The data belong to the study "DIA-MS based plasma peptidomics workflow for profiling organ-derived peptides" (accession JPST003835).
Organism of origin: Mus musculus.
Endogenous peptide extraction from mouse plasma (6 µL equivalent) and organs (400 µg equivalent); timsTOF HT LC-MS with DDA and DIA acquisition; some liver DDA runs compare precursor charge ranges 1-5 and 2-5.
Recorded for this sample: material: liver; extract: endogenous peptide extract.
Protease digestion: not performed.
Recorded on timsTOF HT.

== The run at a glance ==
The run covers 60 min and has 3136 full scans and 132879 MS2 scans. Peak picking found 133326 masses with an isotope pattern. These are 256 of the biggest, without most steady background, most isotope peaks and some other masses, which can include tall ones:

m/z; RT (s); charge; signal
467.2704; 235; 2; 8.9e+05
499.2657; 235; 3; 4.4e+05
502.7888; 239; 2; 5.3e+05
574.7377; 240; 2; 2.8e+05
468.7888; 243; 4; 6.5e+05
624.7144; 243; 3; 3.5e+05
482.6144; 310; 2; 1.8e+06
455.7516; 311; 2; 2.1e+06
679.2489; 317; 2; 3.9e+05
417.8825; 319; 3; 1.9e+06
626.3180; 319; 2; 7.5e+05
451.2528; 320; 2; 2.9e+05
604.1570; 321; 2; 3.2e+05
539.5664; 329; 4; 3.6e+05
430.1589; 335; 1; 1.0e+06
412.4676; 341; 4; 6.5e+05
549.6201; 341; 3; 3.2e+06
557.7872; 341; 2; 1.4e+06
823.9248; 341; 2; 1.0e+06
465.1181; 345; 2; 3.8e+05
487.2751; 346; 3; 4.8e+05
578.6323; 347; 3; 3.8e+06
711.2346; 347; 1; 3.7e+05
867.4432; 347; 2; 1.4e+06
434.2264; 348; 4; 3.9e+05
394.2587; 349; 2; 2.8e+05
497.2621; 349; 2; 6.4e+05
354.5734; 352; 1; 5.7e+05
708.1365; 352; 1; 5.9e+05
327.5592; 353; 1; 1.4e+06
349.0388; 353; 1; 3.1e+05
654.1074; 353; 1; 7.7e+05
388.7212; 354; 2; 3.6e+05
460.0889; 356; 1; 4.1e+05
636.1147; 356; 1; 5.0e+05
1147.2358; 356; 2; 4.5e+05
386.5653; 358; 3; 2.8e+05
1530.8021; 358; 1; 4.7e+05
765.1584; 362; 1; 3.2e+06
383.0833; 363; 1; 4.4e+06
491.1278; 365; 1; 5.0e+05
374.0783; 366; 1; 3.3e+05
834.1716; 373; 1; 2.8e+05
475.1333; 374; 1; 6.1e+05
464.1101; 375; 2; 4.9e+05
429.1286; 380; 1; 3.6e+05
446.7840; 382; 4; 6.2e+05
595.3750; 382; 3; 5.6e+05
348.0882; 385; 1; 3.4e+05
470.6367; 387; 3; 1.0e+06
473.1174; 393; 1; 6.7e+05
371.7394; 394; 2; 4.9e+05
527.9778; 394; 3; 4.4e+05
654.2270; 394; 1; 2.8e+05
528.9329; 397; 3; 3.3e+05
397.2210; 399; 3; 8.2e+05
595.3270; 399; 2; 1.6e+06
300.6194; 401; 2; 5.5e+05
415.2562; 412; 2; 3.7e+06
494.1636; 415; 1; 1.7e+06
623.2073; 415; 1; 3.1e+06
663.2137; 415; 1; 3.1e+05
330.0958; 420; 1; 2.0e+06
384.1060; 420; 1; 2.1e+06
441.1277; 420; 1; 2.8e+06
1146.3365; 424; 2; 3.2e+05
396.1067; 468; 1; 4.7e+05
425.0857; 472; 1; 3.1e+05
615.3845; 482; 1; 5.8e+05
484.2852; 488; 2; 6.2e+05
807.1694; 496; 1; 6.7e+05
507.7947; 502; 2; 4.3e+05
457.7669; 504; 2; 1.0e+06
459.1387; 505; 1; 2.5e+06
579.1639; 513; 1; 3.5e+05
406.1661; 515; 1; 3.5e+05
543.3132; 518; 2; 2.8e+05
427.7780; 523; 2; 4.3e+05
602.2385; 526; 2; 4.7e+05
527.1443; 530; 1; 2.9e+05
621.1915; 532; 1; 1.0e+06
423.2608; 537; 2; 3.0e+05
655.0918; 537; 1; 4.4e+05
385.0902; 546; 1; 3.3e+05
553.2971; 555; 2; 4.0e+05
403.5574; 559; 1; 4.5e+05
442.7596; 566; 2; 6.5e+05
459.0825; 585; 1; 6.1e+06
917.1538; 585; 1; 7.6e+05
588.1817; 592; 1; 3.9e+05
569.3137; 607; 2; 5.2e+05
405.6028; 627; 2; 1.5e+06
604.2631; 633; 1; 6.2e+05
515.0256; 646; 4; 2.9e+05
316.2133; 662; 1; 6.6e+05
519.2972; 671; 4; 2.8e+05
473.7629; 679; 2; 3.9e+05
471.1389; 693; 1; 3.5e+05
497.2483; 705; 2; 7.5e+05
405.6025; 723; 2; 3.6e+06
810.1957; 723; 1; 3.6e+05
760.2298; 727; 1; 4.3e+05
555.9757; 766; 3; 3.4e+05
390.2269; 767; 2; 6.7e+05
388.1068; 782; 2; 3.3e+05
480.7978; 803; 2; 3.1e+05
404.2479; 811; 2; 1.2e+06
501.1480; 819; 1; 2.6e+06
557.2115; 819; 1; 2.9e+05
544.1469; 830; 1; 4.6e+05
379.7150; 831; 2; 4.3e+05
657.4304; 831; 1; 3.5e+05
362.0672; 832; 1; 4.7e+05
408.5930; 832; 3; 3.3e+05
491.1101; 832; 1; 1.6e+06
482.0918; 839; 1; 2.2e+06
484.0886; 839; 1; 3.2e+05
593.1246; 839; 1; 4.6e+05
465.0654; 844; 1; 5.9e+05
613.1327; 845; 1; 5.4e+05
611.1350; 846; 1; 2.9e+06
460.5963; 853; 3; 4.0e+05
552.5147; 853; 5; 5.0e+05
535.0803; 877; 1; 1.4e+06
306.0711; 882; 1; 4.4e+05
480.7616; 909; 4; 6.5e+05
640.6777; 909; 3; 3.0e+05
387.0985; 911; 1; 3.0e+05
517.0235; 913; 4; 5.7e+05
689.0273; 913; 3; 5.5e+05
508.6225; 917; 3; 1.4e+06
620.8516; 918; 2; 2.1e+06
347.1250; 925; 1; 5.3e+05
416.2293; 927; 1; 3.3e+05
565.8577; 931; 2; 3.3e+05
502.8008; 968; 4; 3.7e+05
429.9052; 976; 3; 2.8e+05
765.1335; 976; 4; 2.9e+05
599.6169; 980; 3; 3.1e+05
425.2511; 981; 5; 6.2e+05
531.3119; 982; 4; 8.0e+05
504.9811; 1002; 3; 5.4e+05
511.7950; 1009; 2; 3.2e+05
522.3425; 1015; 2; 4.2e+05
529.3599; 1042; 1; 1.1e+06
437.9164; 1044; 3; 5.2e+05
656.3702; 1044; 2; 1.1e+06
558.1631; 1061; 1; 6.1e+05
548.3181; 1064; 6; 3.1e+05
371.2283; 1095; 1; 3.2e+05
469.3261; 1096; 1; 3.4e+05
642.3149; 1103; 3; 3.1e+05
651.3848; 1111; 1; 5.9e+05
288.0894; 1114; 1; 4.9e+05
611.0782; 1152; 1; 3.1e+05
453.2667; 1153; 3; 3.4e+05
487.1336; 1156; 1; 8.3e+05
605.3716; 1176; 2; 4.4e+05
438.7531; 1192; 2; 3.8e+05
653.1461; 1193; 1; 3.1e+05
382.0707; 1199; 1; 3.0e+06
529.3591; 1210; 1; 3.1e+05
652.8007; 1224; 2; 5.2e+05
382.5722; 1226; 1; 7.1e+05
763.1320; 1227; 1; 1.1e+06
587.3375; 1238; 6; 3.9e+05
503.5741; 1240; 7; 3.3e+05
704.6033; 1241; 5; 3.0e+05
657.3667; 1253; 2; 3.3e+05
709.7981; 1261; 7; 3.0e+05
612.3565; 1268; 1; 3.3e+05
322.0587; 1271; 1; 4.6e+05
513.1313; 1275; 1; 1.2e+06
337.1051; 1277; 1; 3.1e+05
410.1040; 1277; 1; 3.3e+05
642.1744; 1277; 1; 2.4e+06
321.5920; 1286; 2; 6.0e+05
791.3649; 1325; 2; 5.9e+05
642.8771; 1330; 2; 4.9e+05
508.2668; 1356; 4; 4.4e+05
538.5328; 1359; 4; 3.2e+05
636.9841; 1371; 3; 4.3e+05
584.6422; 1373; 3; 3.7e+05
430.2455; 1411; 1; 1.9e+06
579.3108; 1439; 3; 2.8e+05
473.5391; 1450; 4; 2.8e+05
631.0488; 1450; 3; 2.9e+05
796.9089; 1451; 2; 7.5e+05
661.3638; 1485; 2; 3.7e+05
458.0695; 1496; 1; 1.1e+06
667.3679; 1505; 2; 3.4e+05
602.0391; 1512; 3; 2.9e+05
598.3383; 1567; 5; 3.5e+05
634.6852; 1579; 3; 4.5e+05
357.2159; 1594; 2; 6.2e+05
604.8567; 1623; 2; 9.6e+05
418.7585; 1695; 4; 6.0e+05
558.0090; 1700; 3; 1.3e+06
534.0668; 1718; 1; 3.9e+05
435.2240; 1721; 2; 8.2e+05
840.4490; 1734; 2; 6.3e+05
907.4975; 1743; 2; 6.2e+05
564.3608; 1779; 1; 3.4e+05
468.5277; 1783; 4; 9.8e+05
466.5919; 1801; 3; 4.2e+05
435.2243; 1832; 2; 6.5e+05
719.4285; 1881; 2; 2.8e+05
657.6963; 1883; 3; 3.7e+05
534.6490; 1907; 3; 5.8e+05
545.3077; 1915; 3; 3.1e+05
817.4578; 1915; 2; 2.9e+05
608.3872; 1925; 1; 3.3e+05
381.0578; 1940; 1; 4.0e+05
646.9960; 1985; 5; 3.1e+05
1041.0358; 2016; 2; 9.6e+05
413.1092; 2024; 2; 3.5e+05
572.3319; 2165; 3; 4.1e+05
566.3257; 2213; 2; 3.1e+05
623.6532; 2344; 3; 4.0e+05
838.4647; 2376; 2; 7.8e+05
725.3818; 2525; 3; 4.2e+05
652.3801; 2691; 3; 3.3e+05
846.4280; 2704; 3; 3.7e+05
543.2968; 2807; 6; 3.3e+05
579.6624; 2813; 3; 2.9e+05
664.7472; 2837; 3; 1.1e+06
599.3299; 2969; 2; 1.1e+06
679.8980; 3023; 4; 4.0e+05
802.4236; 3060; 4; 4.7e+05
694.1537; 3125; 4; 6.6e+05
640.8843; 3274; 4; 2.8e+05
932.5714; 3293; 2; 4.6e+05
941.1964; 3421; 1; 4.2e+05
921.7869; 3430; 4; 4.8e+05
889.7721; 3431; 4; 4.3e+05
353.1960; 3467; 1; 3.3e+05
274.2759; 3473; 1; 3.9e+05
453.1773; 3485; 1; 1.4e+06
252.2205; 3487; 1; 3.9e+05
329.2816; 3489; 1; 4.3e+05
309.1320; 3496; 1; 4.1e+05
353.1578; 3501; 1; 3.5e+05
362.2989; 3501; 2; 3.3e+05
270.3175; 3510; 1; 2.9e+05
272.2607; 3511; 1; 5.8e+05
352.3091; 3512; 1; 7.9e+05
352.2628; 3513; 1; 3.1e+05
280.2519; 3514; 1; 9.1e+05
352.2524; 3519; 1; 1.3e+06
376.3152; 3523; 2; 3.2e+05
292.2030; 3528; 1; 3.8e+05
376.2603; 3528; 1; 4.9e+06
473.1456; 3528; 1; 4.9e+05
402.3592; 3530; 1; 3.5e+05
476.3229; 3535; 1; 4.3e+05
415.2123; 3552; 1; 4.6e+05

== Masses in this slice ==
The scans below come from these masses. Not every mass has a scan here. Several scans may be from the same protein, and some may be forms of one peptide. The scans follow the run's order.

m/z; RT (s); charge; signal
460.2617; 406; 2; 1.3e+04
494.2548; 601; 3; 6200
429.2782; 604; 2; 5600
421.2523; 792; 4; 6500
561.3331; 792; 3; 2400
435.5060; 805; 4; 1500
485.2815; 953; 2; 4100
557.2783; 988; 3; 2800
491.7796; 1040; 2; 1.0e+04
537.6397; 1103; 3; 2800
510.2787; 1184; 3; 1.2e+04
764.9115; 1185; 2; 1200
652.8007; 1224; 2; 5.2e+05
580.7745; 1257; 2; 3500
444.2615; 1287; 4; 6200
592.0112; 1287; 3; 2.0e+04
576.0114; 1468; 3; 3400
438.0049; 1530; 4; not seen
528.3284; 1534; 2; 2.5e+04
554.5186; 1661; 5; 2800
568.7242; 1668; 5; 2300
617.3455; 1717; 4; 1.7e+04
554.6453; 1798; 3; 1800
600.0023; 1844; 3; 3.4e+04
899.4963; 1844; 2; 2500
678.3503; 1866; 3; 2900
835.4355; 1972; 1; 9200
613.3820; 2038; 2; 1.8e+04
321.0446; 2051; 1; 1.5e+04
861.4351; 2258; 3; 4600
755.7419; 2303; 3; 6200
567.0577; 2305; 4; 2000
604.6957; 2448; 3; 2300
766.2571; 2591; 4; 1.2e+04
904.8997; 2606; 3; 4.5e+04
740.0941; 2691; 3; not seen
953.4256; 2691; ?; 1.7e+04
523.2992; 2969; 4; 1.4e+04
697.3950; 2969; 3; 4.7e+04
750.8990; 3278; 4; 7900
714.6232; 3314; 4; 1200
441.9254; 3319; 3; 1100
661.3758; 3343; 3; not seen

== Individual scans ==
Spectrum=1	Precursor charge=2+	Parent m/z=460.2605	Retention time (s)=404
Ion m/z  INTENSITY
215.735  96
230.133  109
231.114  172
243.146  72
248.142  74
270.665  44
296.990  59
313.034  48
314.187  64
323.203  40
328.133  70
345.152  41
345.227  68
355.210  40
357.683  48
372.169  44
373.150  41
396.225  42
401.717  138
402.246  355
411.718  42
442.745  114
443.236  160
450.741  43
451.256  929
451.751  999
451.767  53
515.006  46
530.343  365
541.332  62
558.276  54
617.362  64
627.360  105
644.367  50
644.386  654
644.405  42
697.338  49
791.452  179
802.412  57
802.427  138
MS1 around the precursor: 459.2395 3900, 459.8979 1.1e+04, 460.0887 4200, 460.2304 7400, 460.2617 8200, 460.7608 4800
Shortlist: {"QFNKGRLG": "98%"}
Source protein: Aldehyde dehydrogenase family 3 member A2 (Aldh3a2, P47740)
Peak assignments: 243.15 [int. NK], 248.14 [a2], 314.19 [y6-NH3^2], 345.23 [y3], 357.68 [b6-NH3^2], 372.17 [b3-H2O], 373.15 [b3-NH3], 396.23 [y7^2], 402.25 [y4], 451.26 [precursor-H2O^2], 451.75 [precursor-NH3^2], 530.34 [y5], 558.28 [b5-NH3], 627.36 [y6-NH3], 644.39 [y6], 791.45 [y7]

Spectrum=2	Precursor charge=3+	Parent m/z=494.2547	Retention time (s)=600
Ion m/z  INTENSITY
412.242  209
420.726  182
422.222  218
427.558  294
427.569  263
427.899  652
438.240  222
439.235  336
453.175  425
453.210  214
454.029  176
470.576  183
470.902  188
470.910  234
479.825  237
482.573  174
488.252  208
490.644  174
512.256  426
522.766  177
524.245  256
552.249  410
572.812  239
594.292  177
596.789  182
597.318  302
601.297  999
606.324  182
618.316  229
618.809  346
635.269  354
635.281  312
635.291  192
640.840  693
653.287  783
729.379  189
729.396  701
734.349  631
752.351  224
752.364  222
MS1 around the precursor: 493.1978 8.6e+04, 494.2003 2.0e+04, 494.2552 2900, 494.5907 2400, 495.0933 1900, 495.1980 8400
Shortlist: {"AEHDVTVKYYGKA": "99%"}
Source protein: Xaa-Arg dipeptidase (Pm20d2, A3KG59)
Peak assignments: 427.56 [y11^3], 438.24 [y4], 453.18 [b4], 453.21 [int. HDVT], 470.58 [y12^3], 470.91 [y12^3 13C], 488.25 [precursor-H2O^3], 512.26 [int. KYYG], 524.25 [a5], 552.25 [b5], 601.30 [y5], 635.28 [b6-H2O], 640.84 [y11^2], 653.29 [b6], 729.40 [y6], 734.35 [b7-H2O], 752.35 [b7]

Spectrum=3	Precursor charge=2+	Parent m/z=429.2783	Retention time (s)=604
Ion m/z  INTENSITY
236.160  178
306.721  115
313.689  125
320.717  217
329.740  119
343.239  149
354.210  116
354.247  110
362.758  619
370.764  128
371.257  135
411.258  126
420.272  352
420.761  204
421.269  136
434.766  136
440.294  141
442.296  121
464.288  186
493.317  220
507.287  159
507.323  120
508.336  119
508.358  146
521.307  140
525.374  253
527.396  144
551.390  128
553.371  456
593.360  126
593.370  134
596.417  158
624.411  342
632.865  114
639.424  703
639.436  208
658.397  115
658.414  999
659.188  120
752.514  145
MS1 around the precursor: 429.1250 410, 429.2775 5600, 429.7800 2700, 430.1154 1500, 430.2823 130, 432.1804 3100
Shortlist: {"KAVLLNLS": "60%"}
Source protein: Syntaxin-binding protein 5 (Stxbp5, Q8K400), if the peptide is right
Peak assignments: 420.27 [precursor-H2O^2], 420.76 [precursor-NH3^2], 508.36 [b5-NH3], 525.37 [b5], 639.42 [b6], 658.41 [y6], 752.51 [b7]

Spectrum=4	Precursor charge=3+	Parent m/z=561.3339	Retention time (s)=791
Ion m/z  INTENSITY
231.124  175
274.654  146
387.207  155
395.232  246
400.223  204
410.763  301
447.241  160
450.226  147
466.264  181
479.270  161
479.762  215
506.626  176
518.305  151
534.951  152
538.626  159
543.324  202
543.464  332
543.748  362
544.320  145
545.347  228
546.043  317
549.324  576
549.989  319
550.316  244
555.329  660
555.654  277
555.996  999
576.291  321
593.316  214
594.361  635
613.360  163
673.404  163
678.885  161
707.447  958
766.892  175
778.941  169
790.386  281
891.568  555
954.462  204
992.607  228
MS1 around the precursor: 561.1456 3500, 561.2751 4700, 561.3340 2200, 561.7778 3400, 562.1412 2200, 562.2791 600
Shortlist: {"QAKHQPTAIIAKTFK": "99%"}
Source protein: Transketolase (Tkt, P40142)
Peak assignments: 387.21 [b7-H2O^2], 395.23 [y3], 410.76 [y7^2], 447.24 [b4-H2O], 479.27 [b9-H2O^2], 479.76 [b9-NH3^2], 545.35 [y10^2], 555.33 [precursor-H2O^3], 555.65 [precursor-NH3^3], 576.29 [b5-NH3], 593.32 [b5], 594.36 [y5], 707.45 [y6], 891.57 [y8], 992.61 [y9]

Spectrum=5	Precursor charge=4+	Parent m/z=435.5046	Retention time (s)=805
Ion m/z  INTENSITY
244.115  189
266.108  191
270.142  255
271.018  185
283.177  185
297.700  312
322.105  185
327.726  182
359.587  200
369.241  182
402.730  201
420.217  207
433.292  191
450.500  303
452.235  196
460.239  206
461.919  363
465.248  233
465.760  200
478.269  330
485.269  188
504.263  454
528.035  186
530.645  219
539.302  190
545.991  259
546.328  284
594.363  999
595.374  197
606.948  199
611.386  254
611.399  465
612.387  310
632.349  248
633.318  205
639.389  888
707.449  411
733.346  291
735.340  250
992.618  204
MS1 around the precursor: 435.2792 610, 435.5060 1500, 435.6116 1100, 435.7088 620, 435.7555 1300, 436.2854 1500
Relative to scan 4, the neutral mass is about 57.01 Da heavier. The peaks in common include scan 4's y5, y6 and y9.
Shortlist: {"GQAKHQPTAIIAKTFK": "90%"}
Source protein: Transketolase (Tkt, P40142)
Peak assignments: 460.24 [b9^2], 504.26 [b5-H2O], 594.36 [y5], 633.32 [b6-NH3], 707.45 [y6], 992.62 [y9]

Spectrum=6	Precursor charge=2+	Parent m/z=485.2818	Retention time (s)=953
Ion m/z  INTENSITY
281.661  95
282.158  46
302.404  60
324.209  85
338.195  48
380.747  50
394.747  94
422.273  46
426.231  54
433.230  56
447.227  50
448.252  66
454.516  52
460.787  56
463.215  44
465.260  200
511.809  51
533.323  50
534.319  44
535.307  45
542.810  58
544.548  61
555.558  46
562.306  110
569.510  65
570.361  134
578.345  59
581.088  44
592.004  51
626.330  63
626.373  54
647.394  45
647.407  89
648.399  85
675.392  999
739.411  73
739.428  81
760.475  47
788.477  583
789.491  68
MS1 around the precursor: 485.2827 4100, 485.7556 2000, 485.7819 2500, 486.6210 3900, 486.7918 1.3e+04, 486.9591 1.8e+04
Shortlist: {"KGHAAPILY": "90%"}
Source protein: Transketolase (Tkt, P40142) (or a close relative)
Peak assignments: 281.66 [b6^2], 338.20 [b7^2], 394.75 [b8^2], 465.26 [b5], 562.31 [b6], 647.39 [a7], 675.39 [b7], 788.48 [b8]

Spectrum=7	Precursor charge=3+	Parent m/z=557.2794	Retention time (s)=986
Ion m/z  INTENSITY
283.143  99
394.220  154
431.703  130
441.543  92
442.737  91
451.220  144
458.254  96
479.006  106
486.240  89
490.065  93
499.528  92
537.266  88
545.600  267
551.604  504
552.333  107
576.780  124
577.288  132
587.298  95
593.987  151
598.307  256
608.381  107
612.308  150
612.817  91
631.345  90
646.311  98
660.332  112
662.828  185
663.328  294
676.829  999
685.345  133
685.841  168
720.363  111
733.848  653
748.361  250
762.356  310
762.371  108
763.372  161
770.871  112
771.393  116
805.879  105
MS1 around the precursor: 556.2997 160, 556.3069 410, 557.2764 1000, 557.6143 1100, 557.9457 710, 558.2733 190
Shortlist: {"RMLTERMFSAENGK": "90%"}
Source protein: Transaldolase (Taldo1, Q93092)
Peak assignments: 394.22 [b6^2], 451.22 [b7-NH3^2], 551.60 [precursor-NH3^3], 576.78 [b9^2], 612.31 [b10^2], 676.83 [b11^2], 733.85 [b12^2], 748.36 [y13-H2O^2], 762.36 [b13^2]

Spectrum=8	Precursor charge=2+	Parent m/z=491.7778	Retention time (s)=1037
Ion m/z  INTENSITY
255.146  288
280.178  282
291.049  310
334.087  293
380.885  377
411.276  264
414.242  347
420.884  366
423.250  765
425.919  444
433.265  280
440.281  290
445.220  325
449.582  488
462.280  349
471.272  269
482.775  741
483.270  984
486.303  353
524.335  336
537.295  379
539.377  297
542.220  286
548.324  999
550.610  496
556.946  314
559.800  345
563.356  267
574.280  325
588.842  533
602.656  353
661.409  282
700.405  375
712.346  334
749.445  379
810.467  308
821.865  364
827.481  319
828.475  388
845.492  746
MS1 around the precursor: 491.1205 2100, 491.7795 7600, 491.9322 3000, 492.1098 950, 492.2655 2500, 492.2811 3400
Shortlist: {"HPSLPPVVH": "99%"}
Source protein: Liver carboxylesterase 1 (Ces1, Q8VCC2)
Peak assignments: 255.15 [y2], 414.24 [b8^2], 423.25 [y8^2], 482.78 [precursor-H2O^2], 483.27 [precursor-NH3^2], 548.32 [y5], 661.41 [y6], 827.48 [b8], 845.49 [y8]

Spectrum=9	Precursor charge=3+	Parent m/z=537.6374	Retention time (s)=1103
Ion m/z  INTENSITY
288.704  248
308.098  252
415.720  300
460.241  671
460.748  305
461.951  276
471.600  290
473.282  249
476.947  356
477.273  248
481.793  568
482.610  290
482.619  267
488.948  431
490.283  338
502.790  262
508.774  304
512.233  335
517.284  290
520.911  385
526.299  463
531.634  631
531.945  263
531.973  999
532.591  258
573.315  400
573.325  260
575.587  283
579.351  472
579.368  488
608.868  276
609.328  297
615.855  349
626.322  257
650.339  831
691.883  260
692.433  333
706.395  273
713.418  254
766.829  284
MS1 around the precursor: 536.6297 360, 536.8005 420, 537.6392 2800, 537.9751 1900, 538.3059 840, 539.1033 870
Shortlist: {"GQAKHQPTAIIAKTF": "90%"}
Source protein: Transketolase (Tkt, P40142)
Peak assignments: 415.72 [b8-H2O^2], 460.24 [b9^2], 531.63 [precursor-H2O^3], 531.97 [precursor-H2O^3 13C], 573.33 [b11^2], 579.35 [y5], 650.34 [b6], 692.43 [y6], 713.42 [y13^2]

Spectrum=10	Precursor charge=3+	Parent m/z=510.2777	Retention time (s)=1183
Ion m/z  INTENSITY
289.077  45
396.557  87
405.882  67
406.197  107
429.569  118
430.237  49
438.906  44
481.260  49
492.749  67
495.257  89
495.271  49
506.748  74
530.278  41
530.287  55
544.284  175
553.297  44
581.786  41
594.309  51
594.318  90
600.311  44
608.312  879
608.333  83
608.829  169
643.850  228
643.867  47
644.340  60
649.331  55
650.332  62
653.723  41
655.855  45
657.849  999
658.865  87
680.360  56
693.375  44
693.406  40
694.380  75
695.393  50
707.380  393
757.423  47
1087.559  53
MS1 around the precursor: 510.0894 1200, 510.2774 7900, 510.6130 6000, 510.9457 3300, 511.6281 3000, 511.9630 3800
Shortlist: {"SNAWHRVHVQVVP": "90%"}
Source protein: Sulfite oxidase, mitochondrial (Suox, Q8R086)
Peak assignments: 544.28 [b9^2], 608.31 [b10^2], 649.33 [b11-NH3^2], 655.86 [y11-NH3^2], 657.85 [b11^2], 707.38 [b12^2], 1087.56 [b9]

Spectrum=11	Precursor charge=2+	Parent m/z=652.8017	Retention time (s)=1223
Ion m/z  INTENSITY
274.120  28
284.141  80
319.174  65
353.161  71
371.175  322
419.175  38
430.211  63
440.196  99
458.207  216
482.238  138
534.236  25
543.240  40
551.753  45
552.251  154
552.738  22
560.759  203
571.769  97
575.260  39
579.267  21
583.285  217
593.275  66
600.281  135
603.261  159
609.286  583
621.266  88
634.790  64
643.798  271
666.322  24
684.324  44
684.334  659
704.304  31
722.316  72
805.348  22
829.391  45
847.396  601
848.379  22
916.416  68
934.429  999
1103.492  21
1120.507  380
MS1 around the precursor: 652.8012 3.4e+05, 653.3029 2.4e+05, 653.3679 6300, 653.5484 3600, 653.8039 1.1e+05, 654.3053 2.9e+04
Shortlist: {"SPWSYTTYRGS": "99%"}
Source protein: 5-hydroxyisourate hydrolase (Urah, Q9CRB3)
Peak assignments: 274.12 [int. WS], 284.14 [int. PW], 319.17 [y3], 353.16 [b3-H2O], 371.18 [b3], 430.21 [a4], 440.20 [b4-H2O], 458.21 [b4], 482.24 [y4], 534.24 [int. PWSY], 551.75 [y9-H2O^2], 552.25 [y9-NH3^2], 560.76 [y9^2], 571.77 [b9^2], 583.29 [y5], 593.28 [a5], 600.28 [b10^2], 603.26 [b5-H2O], 609.29 [y10^2], 621.27 [b5], 643.80 [precursor-H2O^2], 666.32 [y6-H2O], 684.33 [y6], 704.30 [b6-H2O], 722.32 [b6], 805.35 [b7-H2O], 829.39 [y7-H2O], 847.40 [y7], 916.42 [y8-H2O], 934.43 [y8], 1103.49 [y9-NH3], 1120.51 [y9]

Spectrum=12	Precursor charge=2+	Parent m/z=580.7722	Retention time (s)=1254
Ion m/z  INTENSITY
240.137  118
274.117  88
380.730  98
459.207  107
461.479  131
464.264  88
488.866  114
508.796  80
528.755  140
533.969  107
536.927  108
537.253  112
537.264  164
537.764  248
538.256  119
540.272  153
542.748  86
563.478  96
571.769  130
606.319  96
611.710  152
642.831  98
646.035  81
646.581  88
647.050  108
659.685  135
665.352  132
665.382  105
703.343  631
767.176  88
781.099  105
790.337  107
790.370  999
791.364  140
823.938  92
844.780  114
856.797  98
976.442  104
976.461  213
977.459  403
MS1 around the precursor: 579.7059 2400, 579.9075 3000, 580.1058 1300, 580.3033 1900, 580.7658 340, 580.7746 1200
Compared with scan 11, the neutral mass is about 144.06 Da lighter. Shifted by that mass, divided by the ion's charge: that scan's y6 to 540.27 (y4 here), y7 to 703.34 (y5 here), y8 to 790.37 (y6 here), y9 to 976.46 (y7 here), y10^2 to 537.25 (y8^2 here).
Shortlist: {"SPWSYTTYR": "99%"}
Source protein: 5-hydroxyisourate hydrolase (Urah, Q9CRB3)
Peak assignments: 537.25 [y8^2], 540.27 [y4], 571.77 [precursor-H2O^2], 703.34 [y5], 790.37 [y6], 976.46 [y7]

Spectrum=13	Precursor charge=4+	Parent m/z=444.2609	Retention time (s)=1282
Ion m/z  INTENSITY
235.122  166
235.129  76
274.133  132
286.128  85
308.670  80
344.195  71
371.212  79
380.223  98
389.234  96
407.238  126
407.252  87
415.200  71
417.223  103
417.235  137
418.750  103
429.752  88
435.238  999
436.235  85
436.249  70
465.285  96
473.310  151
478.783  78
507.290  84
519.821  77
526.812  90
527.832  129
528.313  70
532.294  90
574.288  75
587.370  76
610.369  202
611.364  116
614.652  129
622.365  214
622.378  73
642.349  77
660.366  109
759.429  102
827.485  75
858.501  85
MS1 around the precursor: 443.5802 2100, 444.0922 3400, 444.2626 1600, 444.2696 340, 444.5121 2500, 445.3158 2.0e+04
Shortlist: {"HPSLPPVVHTVHGKVLG": "90%"}
Source protein: Liver carboxylesterase 1 (Ces1, Q8VCC2)
Peak assignments: 235.12 [b2], 417.22 [b4-H2O], 435.24 [b4], 473.31 [y5], 532.29 [b5], 610.37 [y6], 642.35 [b12-H2O^2], 827.49 [b8]

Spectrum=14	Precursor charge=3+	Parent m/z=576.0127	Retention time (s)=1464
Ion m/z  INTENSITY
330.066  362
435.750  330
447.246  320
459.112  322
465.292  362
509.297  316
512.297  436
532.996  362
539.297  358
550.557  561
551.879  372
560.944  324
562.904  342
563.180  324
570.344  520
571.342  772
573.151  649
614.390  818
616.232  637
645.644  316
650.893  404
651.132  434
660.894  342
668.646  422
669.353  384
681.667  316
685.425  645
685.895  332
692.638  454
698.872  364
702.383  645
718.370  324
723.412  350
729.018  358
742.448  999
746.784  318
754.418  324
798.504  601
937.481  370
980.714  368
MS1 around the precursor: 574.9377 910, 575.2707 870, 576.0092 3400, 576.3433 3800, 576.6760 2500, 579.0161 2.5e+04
Shortlist: {"ELLKDNSKLAPALSVK": "90%"}
Source protein: Transaldolase (Taldo1, Q93092)
Peak assignments: 512.30 [b9-H2O^2], 533.00 [y15^3], 570.34 [precursor-NH3^3], 614.39 [y6], 685.43 [y7], 685.90 [y13^2], 742.45 [y14^2], 798.50 [y8]

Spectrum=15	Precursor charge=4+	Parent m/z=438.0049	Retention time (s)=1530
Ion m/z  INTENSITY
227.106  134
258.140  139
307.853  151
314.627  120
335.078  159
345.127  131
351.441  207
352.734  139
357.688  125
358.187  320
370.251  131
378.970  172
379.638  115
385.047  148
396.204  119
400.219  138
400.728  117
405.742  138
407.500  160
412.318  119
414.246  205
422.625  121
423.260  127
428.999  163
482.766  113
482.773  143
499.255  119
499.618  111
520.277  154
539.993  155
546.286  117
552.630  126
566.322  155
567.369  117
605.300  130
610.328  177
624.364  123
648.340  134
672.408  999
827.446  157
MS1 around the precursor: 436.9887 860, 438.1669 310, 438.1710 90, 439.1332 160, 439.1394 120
Shortlist: {"RRSDAQIHIPRLSIS": "90%"}
Source protein: Alpha-1-antitrypsin 1-4 (Serpina1d, Q00897)
Peak assignments: 258.14 [b4^2], 357.69 [b6^2], 482.77 [b8^2], 567.37 [int. PRLSI], 672.41 [y6], 827.45 [b7]

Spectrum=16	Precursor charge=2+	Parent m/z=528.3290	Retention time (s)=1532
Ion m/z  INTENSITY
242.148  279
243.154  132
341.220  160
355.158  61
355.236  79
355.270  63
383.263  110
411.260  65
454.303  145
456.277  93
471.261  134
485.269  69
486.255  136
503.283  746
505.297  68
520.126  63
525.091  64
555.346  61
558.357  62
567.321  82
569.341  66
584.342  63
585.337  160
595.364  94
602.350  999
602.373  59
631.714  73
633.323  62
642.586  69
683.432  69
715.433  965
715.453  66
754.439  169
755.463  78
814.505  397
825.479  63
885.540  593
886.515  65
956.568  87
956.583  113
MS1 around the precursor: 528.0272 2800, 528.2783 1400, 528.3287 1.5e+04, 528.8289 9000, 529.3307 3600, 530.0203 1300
Shortlist: {"VAAVIVKDQL": "99%"}
Source protein: Aldehyde dehydrogenase family 3 member A2 (Aldh3a2, P47740)
Peak assignments: 242.15 [b3], 341.22 [b4], 355.24 [int. AAVI], 383.26 [int. AVIV], 454.30 [b5], 485.27 [y4-H2O], 486.26 [y4-NH3], 503.28 [y4], 584.34 [y5-H2O], 602.35 [y5], 715.43 [y6], 814.51 [y7], 885.54 [y8], 956.58 [y9]

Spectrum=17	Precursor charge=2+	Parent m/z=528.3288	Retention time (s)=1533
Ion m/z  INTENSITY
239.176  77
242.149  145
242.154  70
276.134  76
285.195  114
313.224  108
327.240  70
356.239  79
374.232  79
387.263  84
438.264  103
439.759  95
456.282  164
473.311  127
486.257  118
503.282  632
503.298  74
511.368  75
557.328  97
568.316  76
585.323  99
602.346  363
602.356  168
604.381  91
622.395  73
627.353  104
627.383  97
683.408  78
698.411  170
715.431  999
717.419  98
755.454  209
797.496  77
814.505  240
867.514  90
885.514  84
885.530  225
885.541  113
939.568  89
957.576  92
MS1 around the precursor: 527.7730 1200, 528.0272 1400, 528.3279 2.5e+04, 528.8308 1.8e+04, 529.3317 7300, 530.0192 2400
The same precursor as scan 16 and at about the same time. Shared peaks include scan 16's b3, y4, y5, y6, y7 and y8.
Shortlist: {"VAAVIVKDQL": "99%"}
Source protein: Aldehyde dehydrogenase family 3 member A2 (Aldh3a2, P47740)
Peak assignments: 242.15 [b3], 456.28 [int. IVKD], 486.26 [y4-NH3], 503.28 [y4], 585.32 [y5-NH3], 602.35 [y5], 698.41 [y6-NH3], 715.43 [y6], 814.51 [y7], 867.51 [y8-H2O], 885.54 [y8], 939.57 [y9-NH3]

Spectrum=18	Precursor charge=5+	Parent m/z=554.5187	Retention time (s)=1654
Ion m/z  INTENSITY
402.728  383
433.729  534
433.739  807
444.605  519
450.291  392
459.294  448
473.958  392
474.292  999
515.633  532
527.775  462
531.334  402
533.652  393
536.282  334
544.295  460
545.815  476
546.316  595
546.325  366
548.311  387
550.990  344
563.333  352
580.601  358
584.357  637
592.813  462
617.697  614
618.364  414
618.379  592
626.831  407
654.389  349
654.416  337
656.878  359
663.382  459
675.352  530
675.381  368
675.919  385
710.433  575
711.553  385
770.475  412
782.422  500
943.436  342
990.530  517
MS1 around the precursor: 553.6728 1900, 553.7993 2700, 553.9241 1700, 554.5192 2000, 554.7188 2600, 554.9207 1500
Shortlist: {"TRVRTHDLKKIAPYVAHNFNKLF": "90%"}
Source protein: Pyruvate carboxylase, mitochondrial (Pc, Q05920)
Peak assignments: 433.73 [b7^2], 473.96 [b12^3], 545.82 [b9-NH3^2], 546.32 [b9-NH3^2 13C], 618.36 [b10^2], 626.83 [y10^2], 675.35 [y11^2], 710.43 [b12^2], 782.42 [y6], 990.53 [y8]

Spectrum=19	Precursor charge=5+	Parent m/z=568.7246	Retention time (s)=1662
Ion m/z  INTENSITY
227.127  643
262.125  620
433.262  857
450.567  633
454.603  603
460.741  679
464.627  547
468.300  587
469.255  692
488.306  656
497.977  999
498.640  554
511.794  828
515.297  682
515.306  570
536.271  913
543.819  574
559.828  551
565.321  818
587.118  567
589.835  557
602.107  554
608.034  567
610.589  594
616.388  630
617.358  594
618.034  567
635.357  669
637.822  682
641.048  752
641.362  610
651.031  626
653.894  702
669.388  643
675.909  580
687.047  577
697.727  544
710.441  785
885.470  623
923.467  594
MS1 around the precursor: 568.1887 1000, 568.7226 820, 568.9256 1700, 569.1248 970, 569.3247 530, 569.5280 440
Shortlist: {"ATRVRTHDLKKIAPYVAHNFNKLF": "90%"}
Source protein: Pyruvate carboxylase, mitochondrial (Pc, Q05920)
Peak assignments: 450.57 [y11^3], 460.74 [b8-NH3^2], 469.26 [b8^2], 565.32 [precursor-NH3^5], 589.84 [b10^2], 617.36 [b16^3], 641.05 [b17^3], 653.89 [b11^2], 710.44 [b12^2]

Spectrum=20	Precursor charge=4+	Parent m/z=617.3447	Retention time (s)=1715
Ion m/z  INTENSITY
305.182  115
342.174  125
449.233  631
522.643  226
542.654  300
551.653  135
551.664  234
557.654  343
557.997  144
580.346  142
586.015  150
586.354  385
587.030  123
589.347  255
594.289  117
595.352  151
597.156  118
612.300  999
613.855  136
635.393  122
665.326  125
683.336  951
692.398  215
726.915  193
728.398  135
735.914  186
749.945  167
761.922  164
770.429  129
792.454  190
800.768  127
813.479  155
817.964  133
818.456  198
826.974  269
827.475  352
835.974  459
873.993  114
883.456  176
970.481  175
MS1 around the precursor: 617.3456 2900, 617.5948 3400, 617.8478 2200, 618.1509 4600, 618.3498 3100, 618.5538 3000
Shortlist: {"RELTKALNTKLDLSSLAYSGKGT": "90%"}
Source protein: Frataxin, mitochondrial (Fxn, O35943)
Peak assignments: 305.18 [y3], 342.17 [y7^2], 449.23 [y5], 557.65 [b15^3], 594.29 [y6-H2O], 595.35 [b16^3], 612.30 [y6], 665.33 [y7-H2O], 683.34 [y7], 692.40 [b12^2], 761.92 [y15-H2O^2], 792.45 [b14^2], 826.97 [b15-H2O^2], 827.48 [b15-NH3^2], 835.97 [b15^2], 883.46 [y9], 970.48 [y10]

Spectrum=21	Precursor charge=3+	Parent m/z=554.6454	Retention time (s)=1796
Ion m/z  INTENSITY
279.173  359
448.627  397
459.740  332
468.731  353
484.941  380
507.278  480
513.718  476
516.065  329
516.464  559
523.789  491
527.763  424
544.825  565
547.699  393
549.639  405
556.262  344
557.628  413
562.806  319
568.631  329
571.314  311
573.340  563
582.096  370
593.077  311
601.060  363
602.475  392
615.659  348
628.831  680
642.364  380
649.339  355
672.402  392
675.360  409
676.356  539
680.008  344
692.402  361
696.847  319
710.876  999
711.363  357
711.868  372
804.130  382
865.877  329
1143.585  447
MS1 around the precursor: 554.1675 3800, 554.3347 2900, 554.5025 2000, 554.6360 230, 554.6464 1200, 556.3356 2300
Shortlist: {"KIAPYVAHNFNKLF": "90%"}
Source protein: Pyruvate carboxylase, mitochondrial (Pc, Q05920)
Peak assignments: 279.17 [y2], 562.81 [b10-NH3^2], 571.31 [b10^2], 573.34 [b5], 672.40 [b6], 675.36 [y11^2], 710.88 [y12^2]

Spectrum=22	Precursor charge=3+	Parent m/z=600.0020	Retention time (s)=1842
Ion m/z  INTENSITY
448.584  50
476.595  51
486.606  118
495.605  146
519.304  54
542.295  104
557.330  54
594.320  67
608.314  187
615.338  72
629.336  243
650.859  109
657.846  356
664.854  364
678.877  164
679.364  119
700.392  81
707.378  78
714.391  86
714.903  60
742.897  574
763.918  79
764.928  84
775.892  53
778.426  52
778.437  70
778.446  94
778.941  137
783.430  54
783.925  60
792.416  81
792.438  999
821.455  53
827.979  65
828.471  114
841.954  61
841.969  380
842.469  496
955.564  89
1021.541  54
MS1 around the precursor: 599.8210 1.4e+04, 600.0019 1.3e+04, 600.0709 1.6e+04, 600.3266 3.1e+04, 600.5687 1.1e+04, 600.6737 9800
Compared with scan 10, this peptide measures about 269.17 Da heavier. Shifted by that mass, divided by the ion's charge: scan 10's b9^2 to 678.88 (b12^2 here), b10^2 to 742.90 (b13^2 here), b11^2 to 792.44 (b14^2 here), b12^2 to 841.97 (b15^2 here).
Shortlist: {"GVLSNAWHRVHVQVVP": "99%"}
Source protein: Sulfite oxidase, mitochondrial (Suox, Q8R086)
Peak assignments: 542.30 [b6], 594.32 [precursor-NH3^3], 629.34 [b11^2], 678.88 [b12^2], 742.90 [b13^2], 783.43 [b14-H2O^2], 783.93 [b14-NH3^2], 792.44 [b14^2], 821.46 [y14^2], 841.97 [b15^2], 842.47 [b15^2 13C], 1021.54 [b9]

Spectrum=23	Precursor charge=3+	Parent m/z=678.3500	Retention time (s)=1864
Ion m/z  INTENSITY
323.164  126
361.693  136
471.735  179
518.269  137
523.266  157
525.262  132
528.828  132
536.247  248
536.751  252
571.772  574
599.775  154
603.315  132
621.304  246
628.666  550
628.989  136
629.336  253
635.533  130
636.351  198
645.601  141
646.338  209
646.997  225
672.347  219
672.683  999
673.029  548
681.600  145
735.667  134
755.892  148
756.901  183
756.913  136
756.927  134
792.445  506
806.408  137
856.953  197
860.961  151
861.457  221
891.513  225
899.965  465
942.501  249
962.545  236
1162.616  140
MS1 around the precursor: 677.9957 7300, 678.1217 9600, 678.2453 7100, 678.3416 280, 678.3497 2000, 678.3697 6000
Shortlist: {"PHSPVHSEAEAVLRPLYM": "99%"}
Source protein: Cysteine desulfurase (Nfs1, Q9Z1J3)
Peak assignments: 518.27 [b5], 523.27 [y4], 536.25 [b10^2], 536.75 [b10^2 13C], 571.77 [b11^2], 621.30 [b12^2], 646.34 [y11^2], 672.35 [precursor-H2O^3], 672.68 [precursor-NH3^3], 755.89 [b14^2], 792.45 [y6], 860.96 [b16^2], 861.46 [b16^2 13C], 891.51 [y7], 899.97 [y16^2], 942.50 [b17^2], 962.55 [y8], 1162.62 [y10]

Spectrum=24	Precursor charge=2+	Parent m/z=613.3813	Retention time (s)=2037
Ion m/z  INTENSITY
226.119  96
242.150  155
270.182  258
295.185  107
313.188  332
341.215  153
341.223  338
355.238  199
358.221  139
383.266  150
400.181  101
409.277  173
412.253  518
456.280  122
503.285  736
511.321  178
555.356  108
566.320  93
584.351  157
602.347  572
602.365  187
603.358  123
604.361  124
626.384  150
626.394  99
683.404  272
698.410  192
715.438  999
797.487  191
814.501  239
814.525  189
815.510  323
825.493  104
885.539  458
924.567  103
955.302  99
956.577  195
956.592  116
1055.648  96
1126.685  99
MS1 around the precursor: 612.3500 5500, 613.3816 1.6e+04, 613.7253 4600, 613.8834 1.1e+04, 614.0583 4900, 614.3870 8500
Relative to scan 16, the neutral mass is about 170.10 Da heavier. Recurring here: scan 16's y4, y5, y6, y7, y8 and y9. Moved by the same mass: that scan's b3 to 412.25 (b5 here), b4 to 511.32 (b6 here).
Shortlist: {"VAVAAVIVKDQL": "99%"}
Source protein: Aldehyde dehydrogenase family 3 member A2 (Aldh3a2, P47740)
Peak assignments: 242.15 [y2-H2O], 270.18 [b3], 313.19 [int. AVAA], 341.22 [b4], 358.22 [y6^2], 383.27 [int. AVIV], 412.25 [b5], 456.28 [int. IVKD], 503.29 [y4], 511.32 [b6], 584.35 [y5-H2O], 602.35 [y5], 698.41 [y6-NH3], 715.44 [y6], 797.49 [y7-NH3], 814.50 [y7], 885.54 [y8], 956.58 [y9], 1055.65 [y10], 1126.69 [y11]

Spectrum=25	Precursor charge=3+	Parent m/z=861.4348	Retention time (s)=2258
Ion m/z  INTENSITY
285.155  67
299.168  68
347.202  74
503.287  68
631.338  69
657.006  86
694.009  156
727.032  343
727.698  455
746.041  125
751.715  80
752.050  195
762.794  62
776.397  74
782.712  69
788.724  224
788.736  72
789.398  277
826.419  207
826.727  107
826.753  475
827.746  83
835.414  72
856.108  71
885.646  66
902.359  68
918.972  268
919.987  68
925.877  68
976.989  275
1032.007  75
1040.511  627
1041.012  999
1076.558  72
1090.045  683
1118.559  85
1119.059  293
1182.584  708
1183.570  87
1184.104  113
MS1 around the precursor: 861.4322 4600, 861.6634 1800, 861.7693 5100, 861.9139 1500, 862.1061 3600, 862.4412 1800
Shortlist: {"GVYRGLSPLDNHELDGLDQVGQIS": "90%"}
Source protein: Liprin-beta-2 (Ppfibp2, O35711)
Peak assignments: 285.16 [int. QVG], 503.29 [y5], 631.34 [y6], 776.40 [b14^2], 918.97 [b17^2], 1032.01 [b19-NH3^2], 1040.51 [b19^2], 1041.01 [b19^2 13C], 1090.05 [b20^2], 1118.56 [b21^2], 1182.58 [b22^2]

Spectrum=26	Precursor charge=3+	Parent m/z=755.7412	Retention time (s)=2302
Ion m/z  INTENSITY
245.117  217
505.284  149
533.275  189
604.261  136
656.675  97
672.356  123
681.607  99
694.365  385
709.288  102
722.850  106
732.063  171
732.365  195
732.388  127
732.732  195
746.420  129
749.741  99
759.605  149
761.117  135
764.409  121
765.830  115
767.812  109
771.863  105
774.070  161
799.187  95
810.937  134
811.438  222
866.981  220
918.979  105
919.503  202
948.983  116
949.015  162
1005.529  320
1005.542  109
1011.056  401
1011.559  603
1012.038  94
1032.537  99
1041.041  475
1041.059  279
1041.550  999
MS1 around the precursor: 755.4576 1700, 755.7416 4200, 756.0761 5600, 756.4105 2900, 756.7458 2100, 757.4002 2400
Shortlist: {"ALANYILFKGKWKQPFDPE": "90%"}
Source protein: Alpha-1-antitrypsin 1-4 (Serpina1d, Q00897)
Peak assignments: 245.12 [y2], 533.28 [b5], 604.26 [y5], 694.37 [y17^3], 732.06 [y18^3], 749.74 [precursor-H2O^3], 866.98 [y14^2], 1005.53 [y16^2], 1011.06 [b17^2], 1011.56 [b17^2 13C], 1032.54 [y17-NH3^2], 1041.04 [y17^2], 1041.55 [y17^2 13C]

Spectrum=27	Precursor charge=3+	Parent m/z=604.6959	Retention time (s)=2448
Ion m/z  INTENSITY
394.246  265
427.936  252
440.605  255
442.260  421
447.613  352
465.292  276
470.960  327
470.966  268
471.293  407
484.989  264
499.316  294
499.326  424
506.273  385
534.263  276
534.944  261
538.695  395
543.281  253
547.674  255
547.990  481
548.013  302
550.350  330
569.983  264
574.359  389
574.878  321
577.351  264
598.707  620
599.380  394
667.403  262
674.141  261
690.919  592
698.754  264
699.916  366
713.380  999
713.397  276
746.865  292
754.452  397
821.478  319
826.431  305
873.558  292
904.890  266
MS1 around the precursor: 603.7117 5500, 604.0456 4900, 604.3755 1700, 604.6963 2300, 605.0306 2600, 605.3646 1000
Shortlist: {"GIDKDAIVQAVKGLVTKG": "90%"}
Source protein: Transketolase (Tkt, P40142)
Peak assignments: 499.33 [y5-H2O], 506.27 [b10^2], 547.99 [y16^3], 550.35 [y11^2], 574.36 [y6], 690.92 [y14-H2O^2], 699.92 [y14^2], 713.38 [b7], 754.45 [b15^2], 821.48 [y16^2]

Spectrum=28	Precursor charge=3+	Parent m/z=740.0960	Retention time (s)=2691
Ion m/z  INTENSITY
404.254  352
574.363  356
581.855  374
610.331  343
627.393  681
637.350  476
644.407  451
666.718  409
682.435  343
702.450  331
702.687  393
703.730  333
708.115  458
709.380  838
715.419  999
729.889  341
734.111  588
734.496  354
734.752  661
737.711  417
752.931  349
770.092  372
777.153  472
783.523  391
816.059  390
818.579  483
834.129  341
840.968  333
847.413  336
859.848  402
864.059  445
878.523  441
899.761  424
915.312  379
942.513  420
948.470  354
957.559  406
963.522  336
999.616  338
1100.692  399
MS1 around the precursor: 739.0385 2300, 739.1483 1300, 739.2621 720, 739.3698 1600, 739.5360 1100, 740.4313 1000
Relative to scan 27, this peptide measures about 406.20 Da heavier. Recurring here: that scan's y6. Shifted by that mass, divided by the ion's charge: that scan's b10^2 to 709.38 (b13^2 here), b15^2 to 957.56 (b18^2 here).
Shortlist: {"KMFGIDKDAIVQAVKGLVTKG": "90%"}
Source protein: Transketolase (Tkt, P40142)
Peak assignments: 404.25 [y4], 574.36 [y6], 702.45 [y7], 709.38 [b13^2], 783.52 [y8-H2O], 957.56 [b18^2]

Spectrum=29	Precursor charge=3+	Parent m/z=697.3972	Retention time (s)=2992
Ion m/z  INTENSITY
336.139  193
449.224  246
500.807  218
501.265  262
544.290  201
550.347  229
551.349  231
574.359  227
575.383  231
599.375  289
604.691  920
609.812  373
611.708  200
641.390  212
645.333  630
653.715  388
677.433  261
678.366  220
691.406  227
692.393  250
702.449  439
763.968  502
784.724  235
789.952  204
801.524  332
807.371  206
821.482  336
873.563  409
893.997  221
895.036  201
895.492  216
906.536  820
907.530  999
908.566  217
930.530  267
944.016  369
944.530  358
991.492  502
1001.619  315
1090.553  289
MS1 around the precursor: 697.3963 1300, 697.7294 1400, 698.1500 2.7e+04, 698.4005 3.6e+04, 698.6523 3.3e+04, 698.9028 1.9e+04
Relative to scan 28, the neutral mass is about 128.10 Da lighter. Shared peaks include scan 28's y6 and y7. Shifted by that mass, divided by the ion's charge: scan 28's b13^2 to 645.33 (b12^2 here).
Shortlist: {"MFGIDKDAIVQAVKGLVTKG": "99%"}
Source protein: Transketolase (Tkt, P40142)
Peak assignments: 336.14 [b3], 449.22 [b4], 500.81 [y10^2], 550.35 [y11^2], 574.36 [y6], 604.69 [y18^3], 609.81 [b11^2], 645.33 [b12^2], 653.72 [y19^3], 691.41 [y14-NH3^2], 702.45 [y7], 763.97 [y15^2], 801.52 [y8], 807.37 [b7], 821.48 [y16^2], 906.54 [y18^2], 944.02 [b18^2], 991.49 [b9], 1090.55 [b10]

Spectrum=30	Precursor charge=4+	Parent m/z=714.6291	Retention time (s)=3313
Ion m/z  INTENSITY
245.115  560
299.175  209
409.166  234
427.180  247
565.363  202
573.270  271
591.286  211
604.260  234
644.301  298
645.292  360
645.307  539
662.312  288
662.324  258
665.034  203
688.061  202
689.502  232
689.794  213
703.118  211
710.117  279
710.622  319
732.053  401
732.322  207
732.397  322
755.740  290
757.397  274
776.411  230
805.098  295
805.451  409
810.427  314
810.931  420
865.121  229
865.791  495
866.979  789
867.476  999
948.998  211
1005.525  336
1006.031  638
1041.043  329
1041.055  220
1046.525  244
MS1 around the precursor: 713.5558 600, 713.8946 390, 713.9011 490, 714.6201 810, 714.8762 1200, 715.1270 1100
Compared with scan 26, this peptide measures about 590.29 Da heavier. The peaks in common include that scan's y2, y5, y14^2, y16^2, y17^2 and y18^3.
Shortlist: {"QDTVFALANYILFKGKWKQPFDPE": "90%"}
Source protein: Alpha-1-antitrypsin 1-4 (Serpina1d, Q00897)
Peak assignments: 245.12 [y2], 427.18 [b4-NH3], 573.27 [b5-H2O], 591.29 [b5], 604.26 [y5], 644.30 [b6-H2O], 645.29 [b6-NH3], 662.31 [b6], 710.12 [precursor-H2O^4], 732.05 [y18^3], 732.32 [y6], 755.74 [y19^3], 757.40 [b7-H2O], 810.43 [y13^2], 810.93 [y13^2 13C], 866.98 [y14^2], 867.48 [y14^2 13C], 1005.53 [y16^2], 1006.03 [y16^2 13C], 1041.04 [y17^2]

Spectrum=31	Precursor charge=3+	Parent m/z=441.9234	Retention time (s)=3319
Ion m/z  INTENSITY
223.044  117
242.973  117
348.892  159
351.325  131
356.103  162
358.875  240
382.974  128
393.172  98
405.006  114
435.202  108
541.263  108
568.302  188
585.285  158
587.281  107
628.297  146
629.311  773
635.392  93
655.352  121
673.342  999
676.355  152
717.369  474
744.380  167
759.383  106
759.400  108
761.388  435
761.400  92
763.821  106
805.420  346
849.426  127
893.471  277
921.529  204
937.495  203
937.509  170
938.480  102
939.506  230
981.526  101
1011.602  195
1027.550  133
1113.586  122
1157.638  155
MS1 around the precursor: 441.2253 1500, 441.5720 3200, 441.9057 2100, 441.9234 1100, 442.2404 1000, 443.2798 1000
Shortlist: unknown

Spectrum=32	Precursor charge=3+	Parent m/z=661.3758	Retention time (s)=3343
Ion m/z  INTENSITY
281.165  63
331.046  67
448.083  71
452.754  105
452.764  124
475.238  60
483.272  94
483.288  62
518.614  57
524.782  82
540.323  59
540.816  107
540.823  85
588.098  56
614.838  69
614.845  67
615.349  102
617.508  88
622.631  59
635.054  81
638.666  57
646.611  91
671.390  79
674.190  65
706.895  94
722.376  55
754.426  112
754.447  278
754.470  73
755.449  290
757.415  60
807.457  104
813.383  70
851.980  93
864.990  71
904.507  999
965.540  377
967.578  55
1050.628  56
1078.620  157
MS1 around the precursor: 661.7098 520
Shortlist: {"ELRELIPNIPFQMLLR": "90%"}
Source protein: Pyruvate carboxylase, mitochondrial (Pc, Q05920)
Peak assignments: 452.75 [y7^2], 483.27 [b8^2], 614.85 [y10^2], 671.39 [y11^2], 754.45 [b6], 807.46 [y6], 904.51 [y7], 965.54 [b8], 1050.63 [a9], 1078.62 [b9]

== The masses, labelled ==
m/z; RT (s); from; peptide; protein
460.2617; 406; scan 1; QFNKGRLG; Aldh3a2
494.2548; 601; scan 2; AEHDVTVKYYGKA; Pm20d2
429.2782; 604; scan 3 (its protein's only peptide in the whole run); KAVLLNLS (uncertain); Stxbp5, if the peptide is right (rests on one peptide)
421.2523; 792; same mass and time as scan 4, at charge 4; QAKHQPTAIIAKTFK; Tkt
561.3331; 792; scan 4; QAKHQPTAIIAKTFK; Tkt
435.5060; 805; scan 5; GQAKHQPTAIIAKTFK; Tkt
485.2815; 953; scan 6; KGHAAPILY; Tkt (or a close relative)
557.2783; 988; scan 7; RMLTERMFSAENGK; Taldo1
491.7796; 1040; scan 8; HPSLPPVVH; Ces1
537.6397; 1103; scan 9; GQAKHQPTAIIAKTF; Tkt
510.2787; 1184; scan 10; SNAWHRVHVQVVP; Suox
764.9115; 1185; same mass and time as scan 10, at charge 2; SNAWHRVHVQVVP; Suox
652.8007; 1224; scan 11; SPWSYTTYRGS; Urah
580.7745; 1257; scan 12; SPWSYTTYR; Urah
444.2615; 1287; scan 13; HPSLPPVVHTVHGKVLG; Ces1
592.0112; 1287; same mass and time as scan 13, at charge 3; HPSLPPVVHTVHGKVLG; Ces1
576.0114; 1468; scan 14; ELLKDNSKLAPALSVK; Taldo1
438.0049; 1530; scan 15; RRSDAQIHIPRLSIS; Serpina1d
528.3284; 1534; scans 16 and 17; VAAVIVKDQL; Aldh3a2
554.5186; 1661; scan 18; TRVRTHDLKKIAPYVAHNFNKLF; Pc
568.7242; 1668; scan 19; ATRVRTHDLKKIAPYVAHNFNKLF; Pc
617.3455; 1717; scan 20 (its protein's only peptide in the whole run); RELTKALNTKLDLSSLAYSGKGT; Fxn (rests on one peptide)
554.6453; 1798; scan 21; KIAPYVAHNFNKLF; Pc
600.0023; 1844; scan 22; GVLSNAWHRVHVQVVP; Suox
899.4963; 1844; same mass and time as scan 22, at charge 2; GVLSNAWHRVHVQVVP; Suox
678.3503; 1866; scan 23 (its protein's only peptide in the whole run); PHSPVHSEAEAVLRPLYM; Nfs1 (rests on one peptide)
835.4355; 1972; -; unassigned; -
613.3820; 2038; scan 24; VAVAAVIVKDQL; Aldh3a2
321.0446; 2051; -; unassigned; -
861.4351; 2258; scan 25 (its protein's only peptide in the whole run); GVYRGLSPLDNHELDGLDQVGQIS; Ppfibp2 (rests on one peptide)
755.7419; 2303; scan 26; ALANYILFKGKWKQPFDPE; Serpina1d
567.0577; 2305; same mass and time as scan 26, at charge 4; ALANYILFKGKWKQPFDPE; Serpina1d
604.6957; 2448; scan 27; GIDKDAIVQAVKGLVTKG; Tkt
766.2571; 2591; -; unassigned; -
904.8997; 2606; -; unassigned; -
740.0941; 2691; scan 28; KMFGIDKDAIVQAVKGLVTKG; Tkt
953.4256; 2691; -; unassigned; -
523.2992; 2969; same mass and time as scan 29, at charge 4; MFGIDKDAIVQAVKGLVTKG; Tkt
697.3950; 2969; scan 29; MFGIDKDAIVQAVKGLVTKG; Tkt
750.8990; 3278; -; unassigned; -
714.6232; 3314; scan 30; QDTVFALANYILFKGKWKQPFDPE; Serpina1d
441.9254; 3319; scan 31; unassigned; -
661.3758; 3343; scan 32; ELRELIPNIPFQMLLR; Pc

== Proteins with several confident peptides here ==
- Scans 1, 16, 17 and 24: 3 peptides of Aldehyde dehydrogenase family 3 member A2 (Aldh3a2, P47740). These scans cover residues 458-465 and 473-484 of its 484 residues.
- Scans 4, 5, 6, 9, 27, 28 and 29: 7 peptides of Transketolase (Tkt, P40142). These scans cover residues 75-83, 229-244 and 603-623 of its 623 residues. 1 of the peptides could also come from a close relative.
- Scans 7 and 14: 2 peptides of Transaldolase (Taldo1, Q93092). These scans cover residues 262-277 and 324-337 of its 337 residues.
- Scans 8 and 13: 2 peptides of Liver carboxylesterase 1 (Ces1, Q8VCC2). These scans cover residues 19-35 of its 565 residues.
- Scans 10 and 22: 2 peptides of Sulfite oxidase, mitochondrial (Suox, Q8R086). These scans cover residues 531-546 of its 546 residues.
- Scans 11 and 12: 2 peptides of 5-hydroxyisourate hydrolase (Urah, Q9CRB3). These scans cover residues 108-118 of its 118 residues.
- Scans 15, 26 and 30: 3 peptides of Alpha-1-antitrypsin 1-4 (Serpina1d, Q00897). These scans cover residues 196-219 and 298-312 of its 413 residues.
- Scans 18, 19, 21 and 32: 4 peptides of Pyruvate carboxylase, mitochondrial (Pc, Q05920). These scans cover residues 579-602 and 629-644 of its 1178 residues.